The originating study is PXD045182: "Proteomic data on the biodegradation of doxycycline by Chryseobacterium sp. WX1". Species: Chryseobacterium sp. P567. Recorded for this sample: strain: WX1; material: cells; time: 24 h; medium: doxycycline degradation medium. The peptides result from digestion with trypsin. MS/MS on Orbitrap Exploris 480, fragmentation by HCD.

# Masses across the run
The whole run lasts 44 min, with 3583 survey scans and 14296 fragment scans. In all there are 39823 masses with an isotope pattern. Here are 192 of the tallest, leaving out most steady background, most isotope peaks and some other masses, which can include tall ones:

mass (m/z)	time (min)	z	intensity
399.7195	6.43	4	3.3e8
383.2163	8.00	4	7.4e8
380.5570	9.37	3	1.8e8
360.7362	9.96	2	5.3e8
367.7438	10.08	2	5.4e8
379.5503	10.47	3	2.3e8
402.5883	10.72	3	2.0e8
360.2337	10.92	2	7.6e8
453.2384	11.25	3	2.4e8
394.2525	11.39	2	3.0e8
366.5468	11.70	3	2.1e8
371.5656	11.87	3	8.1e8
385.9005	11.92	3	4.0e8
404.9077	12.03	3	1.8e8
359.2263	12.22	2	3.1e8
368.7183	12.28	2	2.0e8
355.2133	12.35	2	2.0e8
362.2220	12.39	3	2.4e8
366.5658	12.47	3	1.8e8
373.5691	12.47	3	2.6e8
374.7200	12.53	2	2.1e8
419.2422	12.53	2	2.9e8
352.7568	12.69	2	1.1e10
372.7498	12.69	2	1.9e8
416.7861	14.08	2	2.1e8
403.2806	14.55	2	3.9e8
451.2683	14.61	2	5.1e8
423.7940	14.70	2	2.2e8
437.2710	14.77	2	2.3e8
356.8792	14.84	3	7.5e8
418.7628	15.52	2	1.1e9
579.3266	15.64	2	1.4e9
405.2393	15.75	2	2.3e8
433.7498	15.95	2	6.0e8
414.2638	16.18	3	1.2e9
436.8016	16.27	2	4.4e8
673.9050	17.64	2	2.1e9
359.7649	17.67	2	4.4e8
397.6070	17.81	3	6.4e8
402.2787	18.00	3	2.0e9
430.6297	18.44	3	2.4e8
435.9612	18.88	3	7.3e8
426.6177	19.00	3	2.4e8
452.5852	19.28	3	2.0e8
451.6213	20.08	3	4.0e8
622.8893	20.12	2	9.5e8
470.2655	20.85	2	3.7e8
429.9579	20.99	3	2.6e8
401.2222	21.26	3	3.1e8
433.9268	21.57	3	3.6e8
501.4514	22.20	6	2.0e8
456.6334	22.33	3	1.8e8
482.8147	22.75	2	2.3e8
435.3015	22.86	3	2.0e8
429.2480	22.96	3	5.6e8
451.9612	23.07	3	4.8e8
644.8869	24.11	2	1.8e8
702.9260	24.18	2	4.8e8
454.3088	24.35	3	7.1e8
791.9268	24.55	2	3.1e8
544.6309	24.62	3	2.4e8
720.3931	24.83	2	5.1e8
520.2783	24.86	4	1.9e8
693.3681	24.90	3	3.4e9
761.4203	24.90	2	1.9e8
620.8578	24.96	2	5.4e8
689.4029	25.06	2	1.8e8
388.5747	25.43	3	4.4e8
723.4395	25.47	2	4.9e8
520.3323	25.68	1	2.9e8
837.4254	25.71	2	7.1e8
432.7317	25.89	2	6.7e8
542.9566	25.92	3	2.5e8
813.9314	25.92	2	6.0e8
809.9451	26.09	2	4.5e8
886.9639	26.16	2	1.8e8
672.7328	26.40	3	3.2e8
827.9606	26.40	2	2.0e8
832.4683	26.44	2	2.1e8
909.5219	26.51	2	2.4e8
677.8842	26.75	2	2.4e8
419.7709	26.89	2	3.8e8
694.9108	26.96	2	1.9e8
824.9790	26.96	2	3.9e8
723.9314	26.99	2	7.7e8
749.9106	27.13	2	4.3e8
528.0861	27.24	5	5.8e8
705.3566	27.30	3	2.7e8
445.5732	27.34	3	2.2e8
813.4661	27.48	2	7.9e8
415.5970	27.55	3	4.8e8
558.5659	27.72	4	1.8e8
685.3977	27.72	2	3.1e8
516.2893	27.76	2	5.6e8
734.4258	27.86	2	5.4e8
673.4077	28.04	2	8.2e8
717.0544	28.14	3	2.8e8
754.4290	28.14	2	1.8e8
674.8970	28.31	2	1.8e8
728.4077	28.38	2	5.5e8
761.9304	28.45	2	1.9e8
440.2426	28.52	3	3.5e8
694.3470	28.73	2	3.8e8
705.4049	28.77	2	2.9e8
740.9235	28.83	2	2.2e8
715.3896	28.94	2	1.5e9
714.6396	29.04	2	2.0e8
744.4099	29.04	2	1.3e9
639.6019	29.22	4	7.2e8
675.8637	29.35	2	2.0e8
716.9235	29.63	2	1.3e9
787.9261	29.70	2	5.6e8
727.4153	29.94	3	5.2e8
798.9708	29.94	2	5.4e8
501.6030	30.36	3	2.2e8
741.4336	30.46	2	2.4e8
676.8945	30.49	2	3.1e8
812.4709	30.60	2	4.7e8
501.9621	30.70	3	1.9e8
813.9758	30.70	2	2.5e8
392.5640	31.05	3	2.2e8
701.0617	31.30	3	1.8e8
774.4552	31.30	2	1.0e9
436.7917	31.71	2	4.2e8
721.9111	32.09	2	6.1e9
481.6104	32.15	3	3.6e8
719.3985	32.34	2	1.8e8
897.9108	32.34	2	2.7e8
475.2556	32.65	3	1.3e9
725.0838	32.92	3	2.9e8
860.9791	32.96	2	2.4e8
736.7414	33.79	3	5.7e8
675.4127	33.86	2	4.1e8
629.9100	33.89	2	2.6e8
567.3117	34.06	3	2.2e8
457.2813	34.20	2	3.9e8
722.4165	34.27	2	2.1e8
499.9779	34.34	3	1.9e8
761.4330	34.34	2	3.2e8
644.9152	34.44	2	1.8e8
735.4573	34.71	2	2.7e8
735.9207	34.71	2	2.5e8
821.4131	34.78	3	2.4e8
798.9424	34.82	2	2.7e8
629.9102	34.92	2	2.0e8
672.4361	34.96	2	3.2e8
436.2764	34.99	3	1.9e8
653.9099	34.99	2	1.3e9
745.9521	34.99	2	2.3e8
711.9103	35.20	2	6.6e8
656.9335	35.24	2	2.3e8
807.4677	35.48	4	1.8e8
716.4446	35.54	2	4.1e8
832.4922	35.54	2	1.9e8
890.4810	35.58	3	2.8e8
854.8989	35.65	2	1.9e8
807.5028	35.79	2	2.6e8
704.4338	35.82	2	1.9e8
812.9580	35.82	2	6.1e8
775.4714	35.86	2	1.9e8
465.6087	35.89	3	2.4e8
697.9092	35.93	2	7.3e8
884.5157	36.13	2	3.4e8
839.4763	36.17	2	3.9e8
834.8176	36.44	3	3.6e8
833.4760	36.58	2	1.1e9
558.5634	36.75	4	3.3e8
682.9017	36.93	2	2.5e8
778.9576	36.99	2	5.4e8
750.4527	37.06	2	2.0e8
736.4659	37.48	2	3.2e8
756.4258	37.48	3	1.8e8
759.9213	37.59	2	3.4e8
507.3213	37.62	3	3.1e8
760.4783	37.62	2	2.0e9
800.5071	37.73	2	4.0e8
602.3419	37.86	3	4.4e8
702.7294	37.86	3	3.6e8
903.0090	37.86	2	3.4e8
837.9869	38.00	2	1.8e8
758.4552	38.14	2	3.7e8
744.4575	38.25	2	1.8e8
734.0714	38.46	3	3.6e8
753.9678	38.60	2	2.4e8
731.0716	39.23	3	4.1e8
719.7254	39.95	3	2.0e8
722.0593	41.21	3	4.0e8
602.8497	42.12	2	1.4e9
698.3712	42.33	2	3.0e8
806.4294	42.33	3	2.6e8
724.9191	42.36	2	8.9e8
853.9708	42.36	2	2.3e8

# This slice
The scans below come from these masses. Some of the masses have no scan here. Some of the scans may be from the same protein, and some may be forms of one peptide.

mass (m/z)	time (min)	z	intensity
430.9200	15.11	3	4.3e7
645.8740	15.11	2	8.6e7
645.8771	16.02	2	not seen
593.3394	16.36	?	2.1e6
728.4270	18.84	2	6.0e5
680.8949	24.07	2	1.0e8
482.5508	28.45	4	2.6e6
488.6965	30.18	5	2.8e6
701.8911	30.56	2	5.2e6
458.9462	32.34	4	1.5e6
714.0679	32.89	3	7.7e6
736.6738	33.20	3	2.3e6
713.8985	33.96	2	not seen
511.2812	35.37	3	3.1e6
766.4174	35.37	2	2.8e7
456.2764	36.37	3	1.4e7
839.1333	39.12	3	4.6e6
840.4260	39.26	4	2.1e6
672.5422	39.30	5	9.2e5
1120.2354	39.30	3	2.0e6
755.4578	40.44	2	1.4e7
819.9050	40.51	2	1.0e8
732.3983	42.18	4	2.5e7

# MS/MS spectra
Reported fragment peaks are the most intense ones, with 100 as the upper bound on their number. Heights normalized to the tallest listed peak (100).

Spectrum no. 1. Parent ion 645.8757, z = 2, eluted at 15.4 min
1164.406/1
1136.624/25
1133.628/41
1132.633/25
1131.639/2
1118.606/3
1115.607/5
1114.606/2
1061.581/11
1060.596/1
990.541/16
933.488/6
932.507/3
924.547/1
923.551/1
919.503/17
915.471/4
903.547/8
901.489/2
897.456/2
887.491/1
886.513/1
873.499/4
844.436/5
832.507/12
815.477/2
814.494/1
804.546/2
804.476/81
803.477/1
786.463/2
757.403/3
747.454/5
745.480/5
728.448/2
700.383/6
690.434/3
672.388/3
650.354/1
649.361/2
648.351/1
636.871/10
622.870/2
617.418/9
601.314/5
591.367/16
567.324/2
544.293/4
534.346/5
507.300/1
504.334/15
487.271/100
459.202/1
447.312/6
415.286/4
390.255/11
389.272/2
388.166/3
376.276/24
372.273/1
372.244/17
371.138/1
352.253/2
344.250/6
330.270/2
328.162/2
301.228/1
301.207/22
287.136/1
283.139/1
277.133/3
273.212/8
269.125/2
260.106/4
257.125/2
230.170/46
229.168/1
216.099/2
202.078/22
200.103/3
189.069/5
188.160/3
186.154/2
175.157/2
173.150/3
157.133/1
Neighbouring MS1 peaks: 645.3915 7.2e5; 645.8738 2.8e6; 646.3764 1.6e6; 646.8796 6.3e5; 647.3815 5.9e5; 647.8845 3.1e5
Explained peaks: 376.276 = y1, 447.312 = y2, 534.346 = y3, 591.367 = y4, 690.434 = y5, 747.454 = y6, 804.476 = y7, 919.503 = y8, 990.541 = y9, 301.207 = b1, 372.244 = b2, 487.271 = b3, 544.293 = b4, 601.314 = b5, 700.383 = b6, 757.403 = b7, 844.436 = b8, 915.471 = b9, 786.463 = y7-H2O, 901.489 = y8-H2O, 897.456 = b9-H2O, 273.212 = a1, 344.250 = a2, 672.388 = a6, 636.871 = parent-H2O++, 216.099 = internal GSA, 230.170 = whole tag
First choice: [TMT6plex]-AAN[Deamidated]GGVGSAK[TMT6plex]
Match confidence: confident
Source protein: Branched-chain-amino-acid aminotransferase (EU348_21215, A0A411DT64, Chryseobacterium indologenes)

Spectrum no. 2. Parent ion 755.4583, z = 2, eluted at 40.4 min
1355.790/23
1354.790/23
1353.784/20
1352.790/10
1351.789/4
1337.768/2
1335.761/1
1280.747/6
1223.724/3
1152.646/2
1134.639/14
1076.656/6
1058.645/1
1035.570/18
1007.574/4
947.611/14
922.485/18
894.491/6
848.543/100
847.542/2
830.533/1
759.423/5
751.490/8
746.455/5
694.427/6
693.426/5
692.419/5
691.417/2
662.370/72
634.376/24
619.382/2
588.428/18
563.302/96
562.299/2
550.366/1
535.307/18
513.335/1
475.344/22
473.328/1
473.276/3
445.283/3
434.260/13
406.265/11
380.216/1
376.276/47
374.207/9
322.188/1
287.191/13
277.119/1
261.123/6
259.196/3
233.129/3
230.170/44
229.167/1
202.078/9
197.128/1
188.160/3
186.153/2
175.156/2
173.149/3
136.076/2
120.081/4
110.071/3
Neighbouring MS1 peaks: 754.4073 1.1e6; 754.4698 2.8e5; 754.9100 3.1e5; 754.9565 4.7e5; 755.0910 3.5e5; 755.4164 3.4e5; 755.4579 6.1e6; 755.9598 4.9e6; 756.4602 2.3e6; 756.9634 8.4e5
Explained peaks: 376.276 = y1, 475.344 = y2, 588.428 = y3, 751.490 = y4, 848.543 = y5, 947.611 = y6, 1076.656 = y7, 1223.724 = y8, 287.191 = b1, 434.260 = b2, 563.302 = b3, 662.370 = b4, 759.423 = b5, 922.485 = b6, 1035.570 = b7, 1134.639 = b8, 1058.645 = y7-H2O, 259.196 = a1, 406.265 = a2, 535.307 = a3, 634.376 = a4, 894.491 = a6, 1007.574 = a7, 746.455 = parent-H2O++, 197.128 = internal VP, 233.129 = internal PY-CO, 261.123 = internal PY, 277.119 = internal FE, 374.207 = internal PYL, 473.276 = internal VPYL, 120.081 = imm. F, 136.076 = imm. Y, 230.170 = whole tag
First choice: [TMT6plex]-GFEVPYLVK[TMT6plex]
Match confidence: confident
Source protein: S9 family peptidase (EU348_09810, A0A411DM74, Chryseobacterium indologenes)

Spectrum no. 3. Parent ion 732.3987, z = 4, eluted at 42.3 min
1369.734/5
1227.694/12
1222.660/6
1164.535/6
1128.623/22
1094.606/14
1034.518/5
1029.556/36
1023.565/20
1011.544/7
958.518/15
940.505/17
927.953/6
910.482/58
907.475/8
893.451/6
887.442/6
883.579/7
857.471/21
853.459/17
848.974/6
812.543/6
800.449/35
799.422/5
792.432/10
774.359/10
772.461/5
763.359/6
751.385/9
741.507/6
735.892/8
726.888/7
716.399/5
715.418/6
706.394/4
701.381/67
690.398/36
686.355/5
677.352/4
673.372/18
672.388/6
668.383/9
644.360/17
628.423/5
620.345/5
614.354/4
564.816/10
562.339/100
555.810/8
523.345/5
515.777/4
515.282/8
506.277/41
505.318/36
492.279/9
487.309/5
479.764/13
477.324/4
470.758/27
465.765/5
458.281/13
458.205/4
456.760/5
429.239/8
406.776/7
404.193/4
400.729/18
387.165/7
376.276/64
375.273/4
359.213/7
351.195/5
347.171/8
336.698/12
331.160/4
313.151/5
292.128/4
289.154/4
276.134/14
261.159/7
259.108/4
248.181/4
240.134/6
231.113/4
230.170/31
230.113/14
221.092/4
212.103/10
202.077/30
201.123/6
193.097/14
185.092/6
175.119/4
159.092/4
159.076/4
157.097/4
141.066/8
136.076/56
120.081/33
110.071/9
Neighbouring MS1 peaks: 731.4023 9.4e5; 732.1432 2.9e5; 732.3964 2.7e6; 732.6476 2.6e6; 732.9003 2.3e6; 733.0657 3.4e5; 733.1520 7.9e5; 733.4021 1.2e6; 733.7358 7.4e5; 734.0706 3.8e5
Explained peaks: 376.276 = y1, 505.318 = y2, 562.339 = y3, 690.398 = y4, 853.459 = y5, 910.482 = y6, 1023.565 = y7, 1094.606 = y8, 1222.660 = y9, 1369.734 = y10, 359.213 = b1, 458.281 = b2, 644.360 = b3, 701.381 = b4, 800.449 = b5, 857.471 = b6, 958.518 = b7, 1029.556 = b8, 1128.623 = b9, 1227.694 = b10, 487.309 = y2-H2O, 672.388 = y4-H2O, 673.372 = y4-NH3, 336.698 = y4-H2O++, 893.451 = y6-NH3, 940.505 = b7-H2O, 1011.544 = b8-H2O, 141.066 = internal GT-H2O, 157.097 = internal GV, 159.076 = internal GT, 193.097 = internal GY-CO, 201.123 = internal VT, 212.103 = internal TQ-H2O, 221.092 = internal GY, 230.113 = internal TQ, 276.134 = internal QF, 292.128 = internal YQ, 313.151 = internal TTQ-H2O, 331.160 = internal TTQ, 347.171 = internal FQA, 404.193 = internal QFQ, 120.081 = imm. F, 136.076 = imm. Y, 159.092 = imm. W, 230.170 = whole tag
First choice: [TMT6plex]-EVWGVGTAVVTTQFQALGYQGEK[TMT6plex]
Match confidence: confident
Source protein: Branched-chain-amino-acid aminotransferase (EU348_21215, A0A411DT64, Chryseobacterium indologenes)

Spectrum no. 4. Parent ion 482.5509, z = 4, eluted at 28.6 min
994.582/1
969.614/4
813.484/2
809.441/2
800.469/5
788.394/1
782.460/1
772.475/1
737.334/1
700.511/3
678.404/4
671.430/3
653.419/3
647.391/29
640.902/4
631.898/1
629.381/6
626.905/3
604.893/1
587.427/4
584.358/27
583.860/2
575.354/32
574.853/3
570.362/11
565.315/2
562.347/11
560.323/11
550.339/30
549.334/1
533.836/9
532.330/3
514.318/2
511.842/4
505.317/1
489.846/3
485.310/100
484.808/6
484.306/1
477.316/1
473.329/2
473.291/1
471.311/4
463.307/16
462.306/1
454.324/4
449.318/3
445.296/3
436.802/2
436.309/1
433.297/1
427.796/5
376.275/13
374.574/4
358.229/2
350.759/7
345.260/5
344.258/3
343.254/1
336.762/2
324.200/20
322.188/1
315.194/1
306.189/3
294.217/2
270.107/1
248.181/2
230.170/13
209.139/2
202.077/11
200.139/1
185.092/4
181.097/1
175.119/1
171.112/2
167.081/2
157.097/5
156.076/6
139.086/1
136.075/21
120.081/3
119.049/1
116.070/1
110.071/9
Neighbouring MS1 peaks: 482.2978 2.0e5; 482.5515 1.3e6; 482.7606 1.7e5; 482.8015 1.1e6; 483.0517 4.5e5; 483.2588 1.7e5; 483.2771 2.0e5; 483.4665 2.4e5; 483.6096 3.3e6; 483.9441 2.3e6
Explained peaks: 376.275 = y1, 463.307 = y2, 550.339 = y3, 647.391 = y4, 324.200 = y4++, 587.427 = b1, 294.217 = b1++, 700.511 = b2, 350.759 = b2++, 427.796 = b4++, 969.614 = b5, 485.310 = b5++, 533.836 = b6++, 584.358 = b7++, 640.902 = b8++, 445.296 = y2-H2O, 532.330 = y3-H2O, 629.381 = y4-H2O, 315.194 = y4-H2O++, 575.354 = b7-H2O++, 631.898 = b8-H2O++, 157.097 = internal PS-CO, 167.081 = internal PS-H2O, 185.092 = internal PS, 270.107 = internal PGD, 230.170 = whole tag
First choice: [TMT6plex]-K[TMT6plex]LPGDPTLPSSK[TMT6plex]
Match confidence: confident
Source protein: S9 family peptidase (EU348_09810, A0A411DM74, Chryseobacterium indologenes)

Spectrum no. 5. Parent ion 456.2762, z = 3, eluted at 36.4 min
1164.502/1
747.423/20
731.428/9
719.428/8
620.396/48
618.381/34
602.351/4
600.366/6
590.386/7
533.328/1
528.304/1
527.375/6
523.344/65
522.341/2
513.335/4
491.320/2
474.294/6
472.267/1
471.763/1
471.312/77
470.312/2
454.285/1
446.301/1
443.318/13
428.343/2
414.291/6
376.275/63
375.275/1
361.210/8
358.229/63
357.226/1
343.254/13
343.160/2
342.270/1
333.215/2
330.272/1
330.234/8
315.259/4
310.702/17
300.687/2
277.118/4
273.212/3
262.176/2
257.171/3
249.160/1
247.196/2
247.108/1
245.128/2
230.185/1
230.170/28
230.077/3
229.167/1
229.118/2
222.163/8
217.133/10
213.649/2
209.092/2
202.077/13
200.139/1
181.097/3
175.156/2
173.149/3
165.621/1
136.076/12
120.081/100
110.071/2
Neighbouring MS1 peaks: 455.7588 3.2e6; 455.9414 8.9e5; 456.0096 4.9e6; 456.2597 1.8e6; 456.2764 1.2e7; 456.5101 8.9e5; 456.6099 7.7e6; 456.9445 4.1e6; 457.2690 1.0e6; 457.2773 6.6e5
Explained peaks: 376.275 = y1, 523.344 = y2, 262.176 = y2++, 620.396 = y3, 310.702 = y3++, 358.229 = b1, 471.312 = b2, 618.381 = b3, 747.423 = b4, 731.428 = y4-H2O, 454.285 = b2-NH3, 600.366 = b3-H2O, 330.234 = a1, 443.318 = a2, 590.386 = a3, 719.428 = a4, 217.133 = internal PF-CO, 245.128 = internal PF, 277.118 = internal FE, 120.081 = imm. F, 230.170 = whole tag
First choice: [TMT6plex]-QIFEPFK[TMT6plex]
Match confidence: fairly confident
Source protein: S9 family peptidase (EU348_09810, A0A411DM74, Chryseobacterium indologenes)

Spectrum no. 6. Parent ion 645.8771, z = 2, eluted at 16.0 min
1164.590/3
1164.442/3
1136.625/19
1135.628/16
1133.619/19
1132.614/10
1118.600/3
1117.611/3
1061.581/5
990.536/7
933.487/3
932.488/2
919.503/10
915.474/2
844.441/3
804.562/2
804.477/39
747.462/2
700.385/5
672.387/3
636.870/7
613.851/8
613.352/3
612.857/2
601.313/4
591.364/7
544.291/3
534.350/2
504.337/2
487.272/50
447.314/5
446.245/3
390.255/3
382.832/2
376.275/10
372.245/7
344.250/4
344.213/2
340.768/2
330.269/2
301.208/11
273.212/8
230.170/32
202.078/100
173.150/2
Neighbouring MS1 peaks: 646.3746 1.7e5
Same precursor as scan 1. Recurring here: scan 1's y1, y2, y3, y4, y6, y7, y8 and y9.
Explained peaks: 376.275 = y1, 447.314 = y2, 534.350 = y3, 591.364 = y4, 747.462 = y6, 804.477 = y7, 919.503 = y8, 990.536 = y9, 301.208 = b1, 372.245 = b2, 487.272 = b3, 544.291 = b4, 601.313 = b5, 700.385 = b6, 844.441 = b8, 915.474 = b9, 273.212 = a1, 344.250 = a2, 672.387 = a6, 636.870 = parent-H2O++, 230.170 = whole tag
First choice: [TMT6plex]-AAN[Deamidated]GGVGSAK[TMT6plex]
Match confidence: confident
Source protein: Branched-chain-amino-acid aminotransferase (EU348_21215, A0A411DT64, Chryseobacterium indologenes)

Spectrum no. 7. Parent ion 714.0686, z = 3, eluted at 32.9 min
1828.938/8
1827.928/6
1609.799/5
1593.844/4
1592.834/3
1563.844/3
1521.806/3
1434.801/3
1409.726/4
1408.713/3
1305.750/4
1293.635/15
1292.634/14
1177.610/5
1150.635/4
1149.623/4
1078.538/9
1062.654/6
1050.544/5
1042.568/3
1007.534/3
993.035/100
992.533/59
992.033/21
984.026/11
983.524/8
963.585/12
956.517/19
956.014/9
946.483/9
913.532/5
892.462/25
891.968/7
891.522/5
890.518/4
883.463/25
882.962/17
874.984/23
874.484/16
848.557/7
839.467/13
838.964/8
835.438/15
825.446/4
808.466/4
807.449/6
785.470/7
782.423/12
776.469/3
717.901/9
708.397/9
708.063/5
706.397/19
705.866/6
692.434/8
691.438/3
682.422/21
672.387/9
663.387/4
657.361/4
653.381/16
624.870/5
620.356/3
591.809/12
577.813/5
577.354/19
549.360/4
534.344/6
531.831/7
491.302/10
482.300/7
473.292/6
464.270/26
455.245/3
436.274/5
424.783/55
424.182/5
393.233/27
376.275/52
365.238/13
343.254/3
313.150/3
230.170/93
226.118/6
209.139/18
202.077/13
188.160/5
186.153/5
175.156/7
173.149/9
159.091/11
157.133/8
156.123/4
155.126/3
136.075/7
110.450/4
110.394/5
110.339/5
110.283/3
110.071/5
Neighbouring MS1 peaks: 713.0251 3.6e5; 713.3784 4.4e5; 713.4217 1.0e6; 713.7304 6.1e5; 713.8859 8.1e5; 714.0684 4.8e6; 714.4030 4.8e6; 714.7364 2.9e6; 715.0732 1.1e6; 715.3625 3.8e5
Explained peaks: 376.275 = y1, 491.302 = y2, 848.557 = y3, 424.783 = y3++, 963.585 = y4, 482.300 = y4++, 1062.654 = y5, 531.831 = y5++, 624.870 = y6++, 1305.750 = y7, 653.381 = y7++, 1434.801 = y8, 717.901 = y8++, 1563.844 = y9, 782.423 = y9++, 838.964 = y10++, 874.484 = y11++, 393.233 = b1, 464.270 = b2, 577.354 = b3, 706.397 = b4, 835.438 = b5, 892.462 = b6, 1078.538 = b7, 1177.610 = b8, 1292.634 = b9, 825.446 = b10++, 882.962 = b11++, 473.292 = y2-H2O, 365.238 = a1, 436.274 = a2, 549.360 = a3, 807.449 = a5, 1050.544 = a7, 708.063 = parent-H2O+++, 708.397 = parent-NH3+++, 136.075 = imm. Y, 159.091 = imm. W, 230.170 = whole tag, 839.467 = y10++ isotope, 874.984 = y11++ isotope, 883.463 = b11++ isotope, 1293.635 = b9 isotope
First choice: [TMT6plex]-YAIEQ[Deamidated]GWVDK[TMT6plex]DK[TMT6plex]
Match confidence: confident
Source protein: S9 family peptidase (EU348_09810, A0A411DM74, Chryseobacterium indologenes)

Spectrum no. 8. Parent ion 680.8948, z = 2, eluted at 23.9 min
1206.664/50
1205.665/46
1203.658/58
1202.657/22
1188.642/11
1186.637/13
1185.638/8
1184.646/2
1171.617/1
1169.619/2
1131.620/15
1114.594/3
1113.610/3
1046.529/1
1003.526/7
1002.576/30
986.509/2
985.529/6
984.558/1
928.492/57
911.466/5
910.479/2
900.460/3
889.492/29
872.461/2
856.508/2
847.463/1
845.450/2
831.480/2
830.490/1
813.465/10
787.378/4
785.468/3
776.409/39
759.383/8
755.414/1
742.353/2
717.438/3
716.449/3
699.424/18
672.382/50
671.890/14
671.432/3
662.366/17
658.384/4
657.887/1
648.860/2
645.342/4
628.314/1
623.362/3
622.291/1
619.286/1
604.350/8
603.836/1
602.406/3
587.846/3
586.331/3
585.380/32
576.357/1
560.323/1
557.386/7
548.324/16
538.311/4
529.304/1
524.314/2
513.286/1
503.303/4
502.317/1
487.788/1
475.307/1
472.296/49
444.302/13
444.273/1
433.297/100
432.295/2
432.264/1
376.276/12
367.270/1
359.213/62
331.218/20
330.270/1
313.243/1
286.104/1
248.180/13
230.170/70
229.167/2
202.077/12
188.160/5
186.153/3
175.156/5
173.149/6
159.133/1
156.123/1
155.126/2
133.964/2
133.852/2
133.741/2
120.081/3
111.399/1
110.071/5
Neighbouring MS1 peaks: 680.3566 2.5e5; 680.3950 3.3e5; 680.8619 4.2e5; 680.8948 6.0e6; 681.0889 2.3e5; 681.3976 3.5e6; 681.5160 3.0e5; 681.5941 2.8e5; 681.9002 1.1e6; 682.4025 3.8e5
Explained peaks: 376.276 = y1, 433.297 = y2, 548.324 = y3, 662.366 = y4, 776.409 = y5, 889.492 = y6, 1002.576 = y7, 359.213 = b1, 472.296 = b2, 585.380 = b3, 699.424 = b4, 813.465 = b5, 928.492 = b6, 645.342 = y4-NH3, 759.383 = y5-NH3, 872.461 = y6-NH3, 984.558 = y7-H2O, 910.479 = b6-H2O, 911.466 = b6-NH3, 331.218 = a1, 444.302 = a2, 557.386 = a3, 671.432 = a4, 785.468 = a5, 671.890 = parent-H2O++, 672.382 = parent-NH3++, 230.170 = whole tag
First choice: [TMT6plex]-ELLNNDGK[TMT6plex]
Match confidence: confident
Source protein: Agmatinase (speB, A0A411DJH5, Chryseobacterium indologenes)

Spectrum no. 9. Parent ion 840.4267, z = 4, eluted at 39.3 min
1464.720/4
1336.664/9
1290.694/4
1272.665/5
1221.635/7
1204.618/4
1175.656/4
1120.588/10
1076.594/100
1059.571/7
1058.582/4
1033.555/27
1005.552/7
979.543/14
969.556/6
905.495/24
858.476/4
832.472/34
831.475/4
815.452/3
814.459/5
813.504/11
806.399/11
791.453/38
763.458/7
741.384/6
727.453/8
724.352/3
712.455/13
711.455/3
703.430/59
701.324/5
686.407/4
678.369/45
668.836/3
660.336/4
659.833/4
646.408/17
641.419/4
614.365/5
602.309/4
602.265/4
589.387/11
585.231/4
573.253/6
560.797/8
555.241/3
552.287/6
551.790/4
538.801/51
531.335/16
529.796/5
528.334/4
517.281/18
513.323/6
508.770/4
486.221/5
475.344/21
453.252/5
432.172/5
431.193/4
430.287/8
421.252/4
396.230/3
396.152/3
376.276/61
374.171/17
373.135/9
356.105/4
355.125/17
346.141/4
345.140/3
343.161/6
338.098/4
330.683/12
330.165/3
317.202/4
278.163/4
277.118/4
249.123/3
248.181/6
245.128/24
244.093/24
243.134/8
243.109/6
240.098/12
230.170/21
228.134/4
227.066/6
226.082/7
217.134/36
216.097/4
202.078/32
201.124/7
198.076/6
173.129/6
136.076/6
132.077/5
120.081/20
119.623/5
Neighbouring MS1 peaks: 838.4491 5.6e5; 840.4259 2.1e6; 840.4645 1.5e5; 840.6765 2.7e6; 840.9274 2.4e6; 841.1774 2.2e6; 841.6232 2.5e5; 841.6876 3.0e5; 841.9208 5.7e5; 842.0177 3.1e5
Explained peaks: 376.276 = y1, 475.344 = y2, 589.387 = y3, 646.408 = y4, 703.430 = y5, 832.472 = y6, 979.543 = y7, 1076.594 = y8, 538.801 = y8++, 1175.656 = y9, 1290.694 = y10, 317.202 = b1, 430.287 = b2, 531.335 = b3, 678.369 = b4, 791.453 = b5, 905.495 = b6, 1033.555 = b7, 1120.588 = b8, 1221.635 = b9, 1336.664 = b10, 1464.720 = b11, 686.407 = y5-NH3, 814.459 = y6-H2O, 815.452 = y6-NH3, 1058.582 = y8-H2O, 1059.571 = y8-NH3, 529.796 = y8-H2O++, 513.323 = b3-H2O, 727.453 = b5-CH4SO, 969.556 = b7-CH4SO, 1204.618 = b9-NH3, 1272.665 = b10-CH4SO, 763.458 = a5, 173.129 = internal SL-CO, 201.124 = internal SL, 216.097 = internal QS, 217.134 = internal PF-CO, 228.134 = internal IN, 243.109 = internal NQ, 243.134 = internal LE, 244.093 = internal DQ, 245.128 = internal PF, 249.123 = internal FE-CO, 277.118 = internal FE, 330.165 = internal SLE, 343.161 = internal QDV, 345.140 = internal TDQ, 355.125 = internal EQD-H2O, 373.135 = internal EQD, 374.171 = internal PFE, 431.193 = internal PFEG, 432.172 = internal QSTD, 486.221 = internal LEQD, 120.081 = imm. F, 230.170 = whole tag
First choice: [TMT6plex]-SLTM[Oxidation]INQSTDQFSLEQDVPFEGGNVK[TMT6plex]
Match confidence: confident
Source protein: Uncharacterized protein (EU348_16825, A0A411DQW5, Chryseobacterium indologenes)

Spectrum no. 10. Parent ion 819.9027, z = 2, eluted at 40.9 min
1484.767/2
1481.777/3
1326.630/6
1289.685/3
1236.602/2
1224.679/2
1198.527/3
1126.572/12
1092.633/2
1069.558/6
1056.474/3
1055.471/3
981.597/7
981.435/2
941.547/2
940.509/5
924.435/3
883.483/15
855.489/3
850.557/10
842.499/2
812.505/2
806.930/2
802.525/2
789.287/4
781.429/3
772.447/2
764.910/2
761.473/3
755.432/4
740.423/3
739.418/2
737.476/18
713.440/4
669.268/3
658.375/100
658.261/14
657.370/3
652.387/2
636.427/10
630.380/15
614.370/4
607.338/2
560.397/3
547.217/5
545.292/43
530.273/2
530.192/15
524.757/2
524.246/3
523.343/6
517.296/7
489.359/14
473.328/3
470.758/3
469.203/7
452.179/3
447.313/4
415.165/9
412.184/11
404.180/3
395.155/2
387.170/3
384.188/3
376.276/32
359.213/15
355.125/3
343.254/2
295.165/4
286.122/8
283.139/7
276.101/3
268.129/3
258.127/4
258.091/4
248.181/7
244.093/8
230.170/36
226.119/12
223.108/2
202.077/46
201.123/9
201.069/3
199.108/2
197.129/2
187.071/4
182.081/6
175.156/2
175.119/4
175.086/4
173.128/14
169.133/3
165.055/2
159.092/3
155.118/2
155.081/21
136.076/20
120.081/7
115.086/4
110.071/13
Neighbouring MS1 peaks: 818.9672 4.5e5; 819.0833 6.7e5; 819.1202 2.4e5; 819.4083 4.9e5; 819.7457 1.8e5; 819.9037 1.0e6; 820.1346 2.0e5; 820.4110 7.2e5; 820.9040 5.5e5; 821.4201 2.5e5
Explained peaks: 182.081 = y1, 295.165 = y2, 981.435 = y9, 359.213 = b1, 545.292 = b2, 658.375 = b3, 755.432 = b4, 883.483 = b5, 940.509 = b6, 1069.558 = b7, 1126.572 = b8, 1326.630 = b10-H2O, 517.296 = a2, 630.380 = a3, 855.489 = a5, 244.093 = internal GEG, 258.091 = internal GMS-H2O, 276.101 = internal GMS, 283.139 = internal PQG, 412.184 = internal PQGE, 469.203 = internal PQGEG, 136.076 = imm. Y, 159.092 = imm. W, 230.170 = whole tag
First choice: [TMT6plex]-EWIPQGEGMSLY
Match confidence: confident
Source protein: Branched-chain-amino-acid aminotransferase (EU348_21215, A0A411DT64, Chryseobacterium indologenes)

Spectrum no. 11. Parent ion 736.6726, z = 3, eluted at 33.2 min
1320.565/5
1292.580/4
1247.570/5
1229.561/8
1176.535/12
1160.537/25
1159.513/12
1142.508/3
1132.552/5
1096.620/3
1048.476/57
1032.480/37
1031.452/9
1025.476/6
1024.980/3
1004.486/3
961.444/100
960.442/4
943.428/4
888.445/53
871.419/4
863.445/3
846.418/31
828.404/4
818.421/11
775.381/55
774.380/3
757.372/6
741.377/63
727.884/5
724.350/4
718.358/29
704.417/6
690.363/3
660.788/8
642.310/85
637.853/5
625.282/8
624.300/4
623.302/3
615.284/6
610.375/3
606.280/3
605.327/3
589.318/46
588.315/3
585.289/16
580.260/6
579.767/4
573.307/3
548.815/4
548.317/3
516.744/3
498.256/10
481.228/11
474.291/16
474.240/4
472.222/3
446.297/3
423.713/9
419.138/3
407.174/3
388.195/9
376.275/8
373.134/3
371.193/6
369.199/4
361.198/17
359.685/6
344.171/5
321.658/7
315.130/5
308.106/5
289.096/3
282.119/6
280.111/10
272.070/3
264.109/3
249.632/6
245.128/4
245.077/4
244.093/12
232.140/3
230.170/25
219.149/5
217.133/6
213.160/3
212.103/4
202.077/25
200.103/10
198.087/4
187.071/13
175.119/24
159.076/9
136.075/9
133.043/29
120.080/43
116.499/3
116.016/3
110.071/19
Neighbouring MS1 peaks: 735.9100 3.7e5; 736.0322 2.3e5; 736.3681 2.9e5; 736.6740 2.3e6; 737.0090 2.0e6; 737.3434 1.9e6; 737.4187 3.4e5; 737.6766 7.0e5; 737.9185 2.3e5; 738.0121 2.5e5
Explained peaks: 175.119 = y1, 361.198 = y2, 498.256 = y3, 249.632 = y3++, 585.289 = y4, 642.310 = y5, 321.658 = y5++, 741.377 = y6, 371.193 = y6++, 888.445 = y7, 1048.476 = y8, 1176.535 = y9, 1247.570 = y10, 474.291 = b2, 589.318 = b3, 718.358 = b4, 775.381 = b5, 846.418 = b6, 961.444 = b7, 1032.480 = b8, 1160.537 = b9, 1320.565 = b10, 344.171 = y2-NH3, 481.228 = y3-NH3, 625.282 = y5-NH3, 724.350 = y6-NH3, 871.419 = y7-NH3, 1031.452 = y8-NH3, 1159.513 = y9-NH3, 579.767 = y9-H2O++, 580.260 = y9-NH3++, 1229.561 = y10-H2O, 615.284 = y10-H2O++, 757.372 = b5-H2O, 828.404 = b6-H2O, 943.428 = b7-H2O, 446.297 = a2, 690.363 = a4, 818.421 = a6, 1004.486 = a8, 1132.552 = a9, 1292.580 = a10, 159.076 = internal EG-CO, 187.071 = internal EG, 200.103 = internal AQ, 244.093 = internal GAD, 245.077 = internal DE, 264.109 = internal GSH-H2O, 280.111 = internal C[Carbamidomethyl]F-CO, 282.119 = internal GSH, 289.096 = internal QC[Carbamidomethyl], 308.106 = internal C[Carbamidomethyl]F, 315.130 = internal DAQ, 373.134 = internal DEGA, 407.174 = internal C[Carbamidomethyl]FV, 110.071 = imm. H, 120.080 = imm. F, 133.043 = imm. C(cam), 230.170 = whole tag
First choice: [TMT6plex]-PFDEGADAQC[Carbamidomethyl]FVGSHWR
Match confidence: confident
Source protein: Uncharacterized protein (EU348_16825, A0A411DQW5, Chryseobacterium indologenes)

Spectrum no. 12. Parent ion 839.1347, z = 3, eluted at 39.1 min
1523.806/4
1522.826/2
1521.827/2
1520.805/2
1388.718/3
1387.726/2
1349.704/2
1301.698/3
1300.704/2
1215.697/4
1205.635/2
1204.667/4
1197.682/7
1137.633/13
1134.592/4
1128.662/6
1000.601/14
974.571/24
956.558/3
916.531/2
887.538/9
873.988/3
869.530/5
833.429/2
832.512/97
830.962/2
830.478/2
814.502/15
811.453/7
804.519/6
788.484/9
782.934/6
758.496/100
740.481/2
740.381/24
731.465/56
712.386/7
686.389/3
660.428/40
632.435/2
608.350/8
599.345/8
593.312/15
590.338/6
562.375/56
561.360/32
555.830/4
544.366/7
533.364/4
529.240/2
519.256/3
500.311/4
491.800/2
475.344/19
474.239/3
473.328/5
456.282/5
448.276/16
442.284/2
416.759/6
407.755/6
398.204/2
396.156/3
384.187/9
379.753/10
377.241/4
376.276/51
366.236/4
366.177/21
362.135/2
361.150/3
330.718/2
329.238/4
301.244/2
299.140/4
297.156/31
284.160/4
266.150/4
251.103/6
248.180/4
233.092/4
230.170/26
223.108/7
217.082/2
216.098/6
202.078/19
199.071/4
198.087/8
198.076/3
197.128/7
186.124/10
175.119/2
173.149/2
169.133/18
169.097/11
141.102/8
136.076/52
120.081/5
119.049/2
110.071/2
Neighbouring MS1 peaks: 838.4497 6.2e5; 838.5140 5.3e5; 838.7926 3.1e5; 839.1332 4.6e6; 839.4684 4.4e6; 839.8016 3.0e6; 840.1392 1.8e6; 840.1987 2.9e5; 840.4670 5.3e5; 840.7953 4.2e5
Explained peaks: 376.276 = y1, 475.344 = y2, 562.375 = y3, 758.496 = y5, 379.753 = y5++, 887.538 = y6, 974.571 = y7, 1137.633 = y8, 1300.704 = y9, 1387.726 = y10, 377.241 = b1, 448.276 = b2, 561.360 = b3, 660.428 = b4, 731.465 = b5, 832.512 = b6, 1000.601 = b8, 1128.662 = b9, 1215.697 = b10, 544.366 = y3-H2O, 740.481 = y5-H2O, 869.530 = y6-H2O, 956.558 = y7-H2O, 814.502 = b6-H2O, 1197.682 = b10-H2O, 1523.806 = b12-H2O, 533.364 = a3, 632.435 = a4, 804.519 = a6, 141.102 = internal PA-CO, 169.097 = internal PA, 169.133 = internal PV-CO, 197.128 = internal PV, 198.087 = internal QS-H2O, 199.071 = internal SE-H2O, 216.098 = internal QS, 217.082 = internal SE, 223.108 = internal SY-CO, 233.092 = internal SY-H2O, 251.103 = internal SY, 266.150 = internal PVS-H2O, 284.160 = internal PVS, 297.156 = internal PAQ, 384.187 = internal PAQS, 398.204 = internal TPAQ, 120.081 = imm. F, 136.076 = imm. Y, 230.170 = whole tag, 1301.698 = y9 isotope, 1388.718 = y10 isotope
First choice: [TMT6plex]-FAIVATPAQSYYSEPVSVK[TMT6plex]
Match confidence: confident
Source protein: Branched-chain-amino-acid aminotransferase (EU348_21215, A0A411DT64, Chryseobacterium indologenes)

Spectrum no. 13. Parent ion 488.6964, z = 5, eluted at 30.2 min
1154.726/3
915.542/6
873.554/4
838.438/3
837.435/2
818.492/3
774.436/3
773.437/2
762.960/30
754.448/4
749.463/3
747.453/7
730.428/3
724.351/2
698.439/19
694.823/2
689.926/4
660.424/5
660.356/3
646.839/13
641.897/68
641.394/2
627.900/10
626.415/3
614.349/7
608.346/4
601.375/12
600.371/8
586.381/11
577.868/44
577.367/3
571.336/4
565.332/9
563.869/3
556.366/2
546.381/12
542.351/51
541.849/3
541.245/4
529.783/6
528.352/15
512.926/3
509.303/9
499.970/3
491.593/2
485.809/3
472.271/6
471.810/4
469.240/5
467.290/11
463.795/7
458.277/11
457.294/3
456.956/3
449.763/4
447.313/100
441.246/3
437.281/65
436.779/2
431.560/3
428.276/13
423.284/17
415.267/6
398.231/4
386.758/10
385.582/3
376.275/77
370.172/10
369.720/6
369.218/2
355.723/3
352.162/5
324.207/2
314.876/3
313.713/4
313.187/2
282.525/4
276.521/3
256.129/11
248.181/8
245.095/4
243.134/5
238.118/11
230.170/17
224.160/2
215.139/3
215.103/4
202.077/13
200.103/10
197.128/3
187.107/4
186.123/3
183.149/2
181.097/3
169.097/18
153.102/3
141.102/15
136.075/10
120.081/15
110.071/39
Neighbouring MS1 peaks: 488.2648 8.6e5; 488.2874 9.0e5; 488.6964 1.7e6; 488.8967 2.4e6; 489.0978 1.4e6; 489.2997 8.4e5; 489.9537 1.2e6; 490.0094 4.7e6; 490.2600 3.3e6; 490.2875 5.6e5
Explained peaks: 376.275 = y1, 447.313 = y2, 224.160 = y2++, 546.381 = y3, 660.424 = y4, 747.453 = y5, 818.492 = y6, 915.542 = y7, 458.277 = y7++, 386.758 = b3++, 873.554 = b4, 437.281 = b4++, 485.809 = b5++, 542.351 = b6++, 641.394 = b8++, 730.428 = y5-NH3, 449.763 = y7-NH3++, 428.276 = b4-H2O++, 238.118 = internal PAS-H2O, 256.129 = internal PAS, 370.172 = internal PASN, 469.240 = internal PASNV, 230.170 = whole tag, 641.897 = b8++ isotope
First choice: [TMT6plex]-K[TMT6plex]ANTPITPLEPASNVAK[TMT6plex] at M+1
Match confidence: confident
Source protein: Insulinase family protein (EU348_15440, A0A411DQ42, Chryseobacterium indologenes)

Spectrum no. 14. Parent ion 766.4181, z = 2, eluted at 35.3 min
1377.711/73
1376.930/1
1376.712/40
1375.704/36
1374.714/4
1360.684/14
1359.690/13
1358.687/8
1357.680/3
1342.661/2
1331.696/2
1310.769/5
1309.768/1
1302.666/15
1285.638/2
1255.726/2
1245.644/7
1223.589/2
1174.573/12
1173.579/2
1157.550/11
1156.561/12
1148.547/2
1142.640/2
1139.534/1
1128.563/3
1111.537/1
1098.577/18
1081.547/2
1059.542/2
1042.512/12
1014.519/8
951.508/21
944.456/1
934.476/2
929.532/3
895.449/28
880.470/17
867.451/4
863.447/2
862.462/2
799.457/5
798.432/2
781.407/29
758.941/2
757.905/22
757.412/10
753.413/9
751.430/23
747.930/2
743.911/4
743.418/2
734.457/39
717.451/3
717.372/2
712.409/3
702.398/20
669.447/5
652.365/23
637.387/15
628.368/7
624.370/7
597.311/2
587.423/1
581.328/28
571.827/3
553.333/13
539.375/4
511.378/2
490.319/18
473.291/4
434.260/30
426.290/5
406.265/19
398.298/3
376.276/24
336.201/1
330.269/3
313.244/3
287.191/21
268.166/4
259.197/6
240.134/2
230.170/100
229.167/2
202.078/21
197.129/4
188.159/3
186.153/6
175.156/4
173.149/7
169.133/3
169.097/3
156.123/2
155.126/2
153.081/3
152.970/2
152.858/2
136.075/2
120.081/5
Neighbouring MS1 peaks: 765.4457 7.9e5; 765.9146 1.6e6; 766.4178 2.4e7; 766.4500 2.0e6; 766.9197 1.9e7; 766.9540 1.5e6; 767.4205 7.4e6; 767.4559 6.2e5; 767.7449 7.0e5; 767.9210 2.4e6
Explained peaks: 376.276 = y1, 490.319 = y2, 637.387 = y3, 751.430 = y4, 880.470 = y5, 951.508 = y6, 1098.577 = y7, 1245.644 = y8, 287.191 = b1, 434.260 = b2, 581.328 = b3, 652.365 = b4, 781.407 = b5, 895.449 = b6, 1042.512 = b7, 1156.561 = b8, 473.291 = y2-NH3, 862.462 = y5-H2O, 863.447 = y5-NH3, 934.476 = y6-NH3, 1081.547 = y7-NH3, 1139.534 = b8-NH3, 259.197 = a1, 406.265 = a2, 553.333 = a3, 624.370 = a4, 753.413 = a5, 867.451 = a6, 1014.519 = a7, 1128.563 = a8, 757.412 = parent-H2O++, 757.905 = parent-NH3++, 120.081 = imm. F, 230.170 = whole tag
First choice: [TMT6plex]-GFFAENFNK[TMT6plex]
Match confidence: confident
Source protein: S9 family peptidase (EU348_09810, A0A411DM74, Chryseobacterium indologenes)

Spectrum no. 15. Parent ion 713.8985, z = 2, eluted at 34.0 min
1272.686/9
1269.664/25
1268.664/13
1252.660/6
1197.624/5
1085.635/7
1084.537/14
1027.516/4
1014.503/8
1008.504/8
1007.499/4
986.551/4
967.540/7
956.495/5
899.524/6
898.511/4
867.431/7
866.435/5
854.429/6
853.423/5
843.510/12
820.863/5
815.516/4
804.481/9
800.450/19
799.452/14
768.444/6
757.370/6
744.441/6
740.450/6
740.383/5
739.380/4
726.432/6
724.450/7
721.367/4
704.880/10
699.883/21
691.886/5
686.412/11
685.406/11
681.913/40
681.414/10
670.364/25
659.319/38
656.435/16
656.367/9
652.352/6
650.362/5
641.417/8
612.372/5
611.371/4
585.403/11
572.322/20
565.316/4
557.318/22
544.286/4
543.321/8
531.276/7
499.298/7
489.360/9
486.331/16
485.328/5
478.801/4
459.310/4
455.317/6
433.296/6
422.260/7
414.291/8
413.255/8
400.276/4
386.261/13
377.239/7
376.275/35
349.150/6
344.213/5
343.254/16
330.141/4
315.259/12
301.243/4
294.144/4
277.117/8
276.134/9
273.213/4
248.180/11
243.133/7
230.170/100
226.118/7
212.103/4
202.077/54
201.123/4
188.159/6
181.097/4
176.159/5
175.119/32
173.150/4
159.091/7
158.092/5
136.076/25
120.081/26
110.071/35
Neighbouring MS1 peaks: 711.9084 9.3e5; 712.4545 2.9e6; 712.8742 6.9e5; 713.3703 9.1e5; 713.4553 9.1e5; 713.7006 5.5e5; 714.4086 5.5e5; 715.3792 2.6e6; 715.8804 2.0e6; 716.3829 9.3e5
Explained peaks: 175.119 = y1, 956.495 = y8, 1027.516 = y9, 1084.537 = y10, 343.254 = b1, 400.276 = b2, 641.417 = b5, 804.481 = b6, 967.540 = b7, 1252.660 = b10, 158.092 = y1-NH3, 330.141 = y3-NH3, 315.259 = a1, 704.880 = parent-H2O++, 136.076 = imm. Y, 230.170 = whole tag
First choice: [TMT6plex]-IGAGIYYIGDR
Match confidence: fairly confident
Source protein: a variant or close relative of TonB-dependent siderophore receptor (QX233_11430, A0AAJ1R350, Chryseobacterium gambrini)

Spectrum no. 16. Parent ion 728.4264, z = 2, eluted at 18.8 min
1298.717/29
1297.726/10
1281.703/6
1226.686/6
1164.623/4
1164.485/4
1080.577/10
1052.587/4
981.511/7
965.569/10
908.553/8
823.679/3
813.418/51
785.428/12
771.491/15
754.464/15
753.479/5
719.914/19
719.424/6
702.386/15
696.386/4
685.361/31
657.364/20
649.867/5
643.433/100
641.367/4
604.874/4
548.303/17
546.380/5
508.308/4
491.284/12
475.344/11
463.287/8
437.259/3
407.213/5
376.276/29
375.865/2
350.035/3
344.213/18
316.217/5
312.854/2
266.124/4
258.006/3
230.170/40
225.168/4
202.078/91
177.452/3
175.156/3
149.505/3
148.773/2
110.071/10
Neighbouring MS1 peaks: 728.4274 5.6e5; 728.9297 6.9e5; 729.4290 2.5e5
Explained peaks: 376.276 = y1, 475.344 = y2, 546.380 = y3, 643.433 = y4, 771.491 = y5, 908.553 = y6, 965.569 = y7, 344.213 = b1, 491.284 = b2, 548.303 = b3, 685.361 = b4, 813.418 = b5, 407.213 = b5++, 981.511 = b7, 1080.577 = b8, 754.464 = y5-NH3, 316.217 = a1, 463.287 = a2, 657.364 = a4, 785.428 = a5, 1052.587 = a8, 719.424 = parent-H2O++, 719.914 = parent-NH3++, 266.124 = internal HQ, 110.071 = imm. H, 230.170 = whole tag
First choice: [TMT6plex]-NFGHQPAVK[TMT6plex]
Match confidence: confident
Source protein: Glycosyltransferase (EU348_22290, A0A411DTL1, Chryseobacterium indologenes)

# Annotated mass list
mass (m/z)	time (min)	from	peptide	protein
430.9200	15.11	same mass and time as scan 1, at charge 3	[TMT6plex]-AAN[Deamidated]GGVGSAK[TMT6plex]	Branched-chain-amino-acid aminotransferase (A0A411DT64)
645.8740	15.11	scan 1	[TMT6plex]-AAN[Deamidated]GGVGSAK[TMT6plex]	Branched-chain-amino-acid aminotransferase (A0A411DT64)
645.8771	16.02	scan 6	[TMT6plex]-AAN[Deamidated]GGVGSAK[TMT6plex]	Branched-chain-amino-acid aminotransferase (A0A411DT64)
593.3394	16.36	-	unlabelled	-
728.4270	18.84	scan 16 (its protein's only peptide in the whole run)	[TMT6plex]-NFGHQPAVK[TMT6plex]	Glycosyltransferase (A0A411DTL1) (rests on one peptide)
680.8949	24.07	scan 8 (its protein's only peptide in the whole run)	[TMT6plex]-ELLNNDGK[TMT6plex]	speB (rests on one peptide)
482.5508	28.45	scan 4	[TMT6plex]-K[TMT6plex]LPGDPTLPSSK[TMT6plex]	S9 family peptidase (A0A411DM74)
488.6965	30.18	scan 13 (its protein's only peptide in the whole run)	[TMT6plex]-K[TMT6plex]ANTPITPLEPASNVAK[TMT6plex] at M+1	Insulinase family protein (A0A411DQ42) (rests on one peptide)
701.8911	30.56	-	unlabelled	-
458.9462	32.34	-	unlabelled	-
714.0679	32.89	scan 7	[TMT6plex]-YAIEQ[Deamidated]GWVDK[TMT6plex]DK[TMT6plex]	S9 family peptidase (A0A411DM74)
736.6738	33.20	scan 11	[TMT6plex]-PFDEGADAQC[Carbamidomethyl]FVGSHWR	Uncharacterized protein (A0A411DQW5)
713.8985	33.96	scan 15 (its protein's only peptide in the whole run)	[TMT6plex]-IGAGIYYIGDR	a variant or close relative of TonB-dependent siderophore receptor (A0AAJ1R350) (rests on one peptide)
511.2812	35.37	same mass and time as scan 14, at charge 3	[TMT6plex]-GFFAENFNK[TMT6plex]	S9 family peptidase (A0A411DM74)
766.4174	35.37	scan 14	[TMT6plex]-GFFAENFNK[TMT6plex]	S9 family peptidase (A0A411DM74)
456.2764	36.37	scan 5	[TMT6plex]-QIFEPFK[TMT6plex]	S9 family peptidase (A0A411DM74)
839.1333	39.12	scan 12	[TMT6plex]-FAIVATPAQSYYSEPVSVK[TMT6plex]	Branched-chain-amino-acid aminotransferase (A0A411DT64)
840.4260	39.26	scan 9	[TMT6plex]-SLTM[Oxidation]INQSTDQFSLEQDVPFEGGNVK[TMT6plex]	Uncharacterized protein (A0A411DQW5)
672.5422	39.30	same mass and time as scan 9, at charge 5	[TMT6plex]-SLTM[Oxidation]INQSTDQFSLEQDVPFEGGNVK[TMT6plex]	Uncharacterized protein (A0A411DQW5)
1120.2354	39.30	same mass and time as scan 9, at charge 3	[TMT6plex]-SLTM[Oxidation]INQSTDQFSLEQDVPFEGGNVK[TMT6plex]	Uncharacterized protein (A0A411DQW5)
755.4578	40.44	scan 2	[TMT6plex]-GFEVPYLVK[TMT6plex]	S9 family peptidase (A0A411DM74)
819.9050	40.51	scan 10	[TMT6plex]-EWIPQGEGMSLY	Branched-chain-amino-acid aminotransferase (A0A411DT64)
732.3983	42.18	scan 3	[TMT6plex]-EVWGVGTAVVTTQFQALGYQGEK[TMT6plex]	Branched-chain-amino-acid aminotransferase (A0A411DT64)

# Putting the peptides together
- Scans 1, 3, 6, 10 and 12: 4 peptides of Branched-chain-amino-acid aminotransferase (EU348_21215, A0A411DT64, Chryseobacterium indologenes). These scans cover residues 121-132, 154-172, 180-189 and 289-311 of its 356 residues.
- Scans 2, 4, 5, 7 and 14: 5 peptides of S9 family peptidase (EU348_09810, A0A411DM74, Chryseobacterium indologenes). These scans cover residues 28-39, 180-186, 505-516, 629-637 and 659-667 of its 667 residues.
- Scans 9 and 11: 2 peptides of Uncharacterized protein (EU348_16825, A0A411DQW5, Chryseobacterium indologenes). These scans cover residues 57-73 and 127-152 of its 163 residues.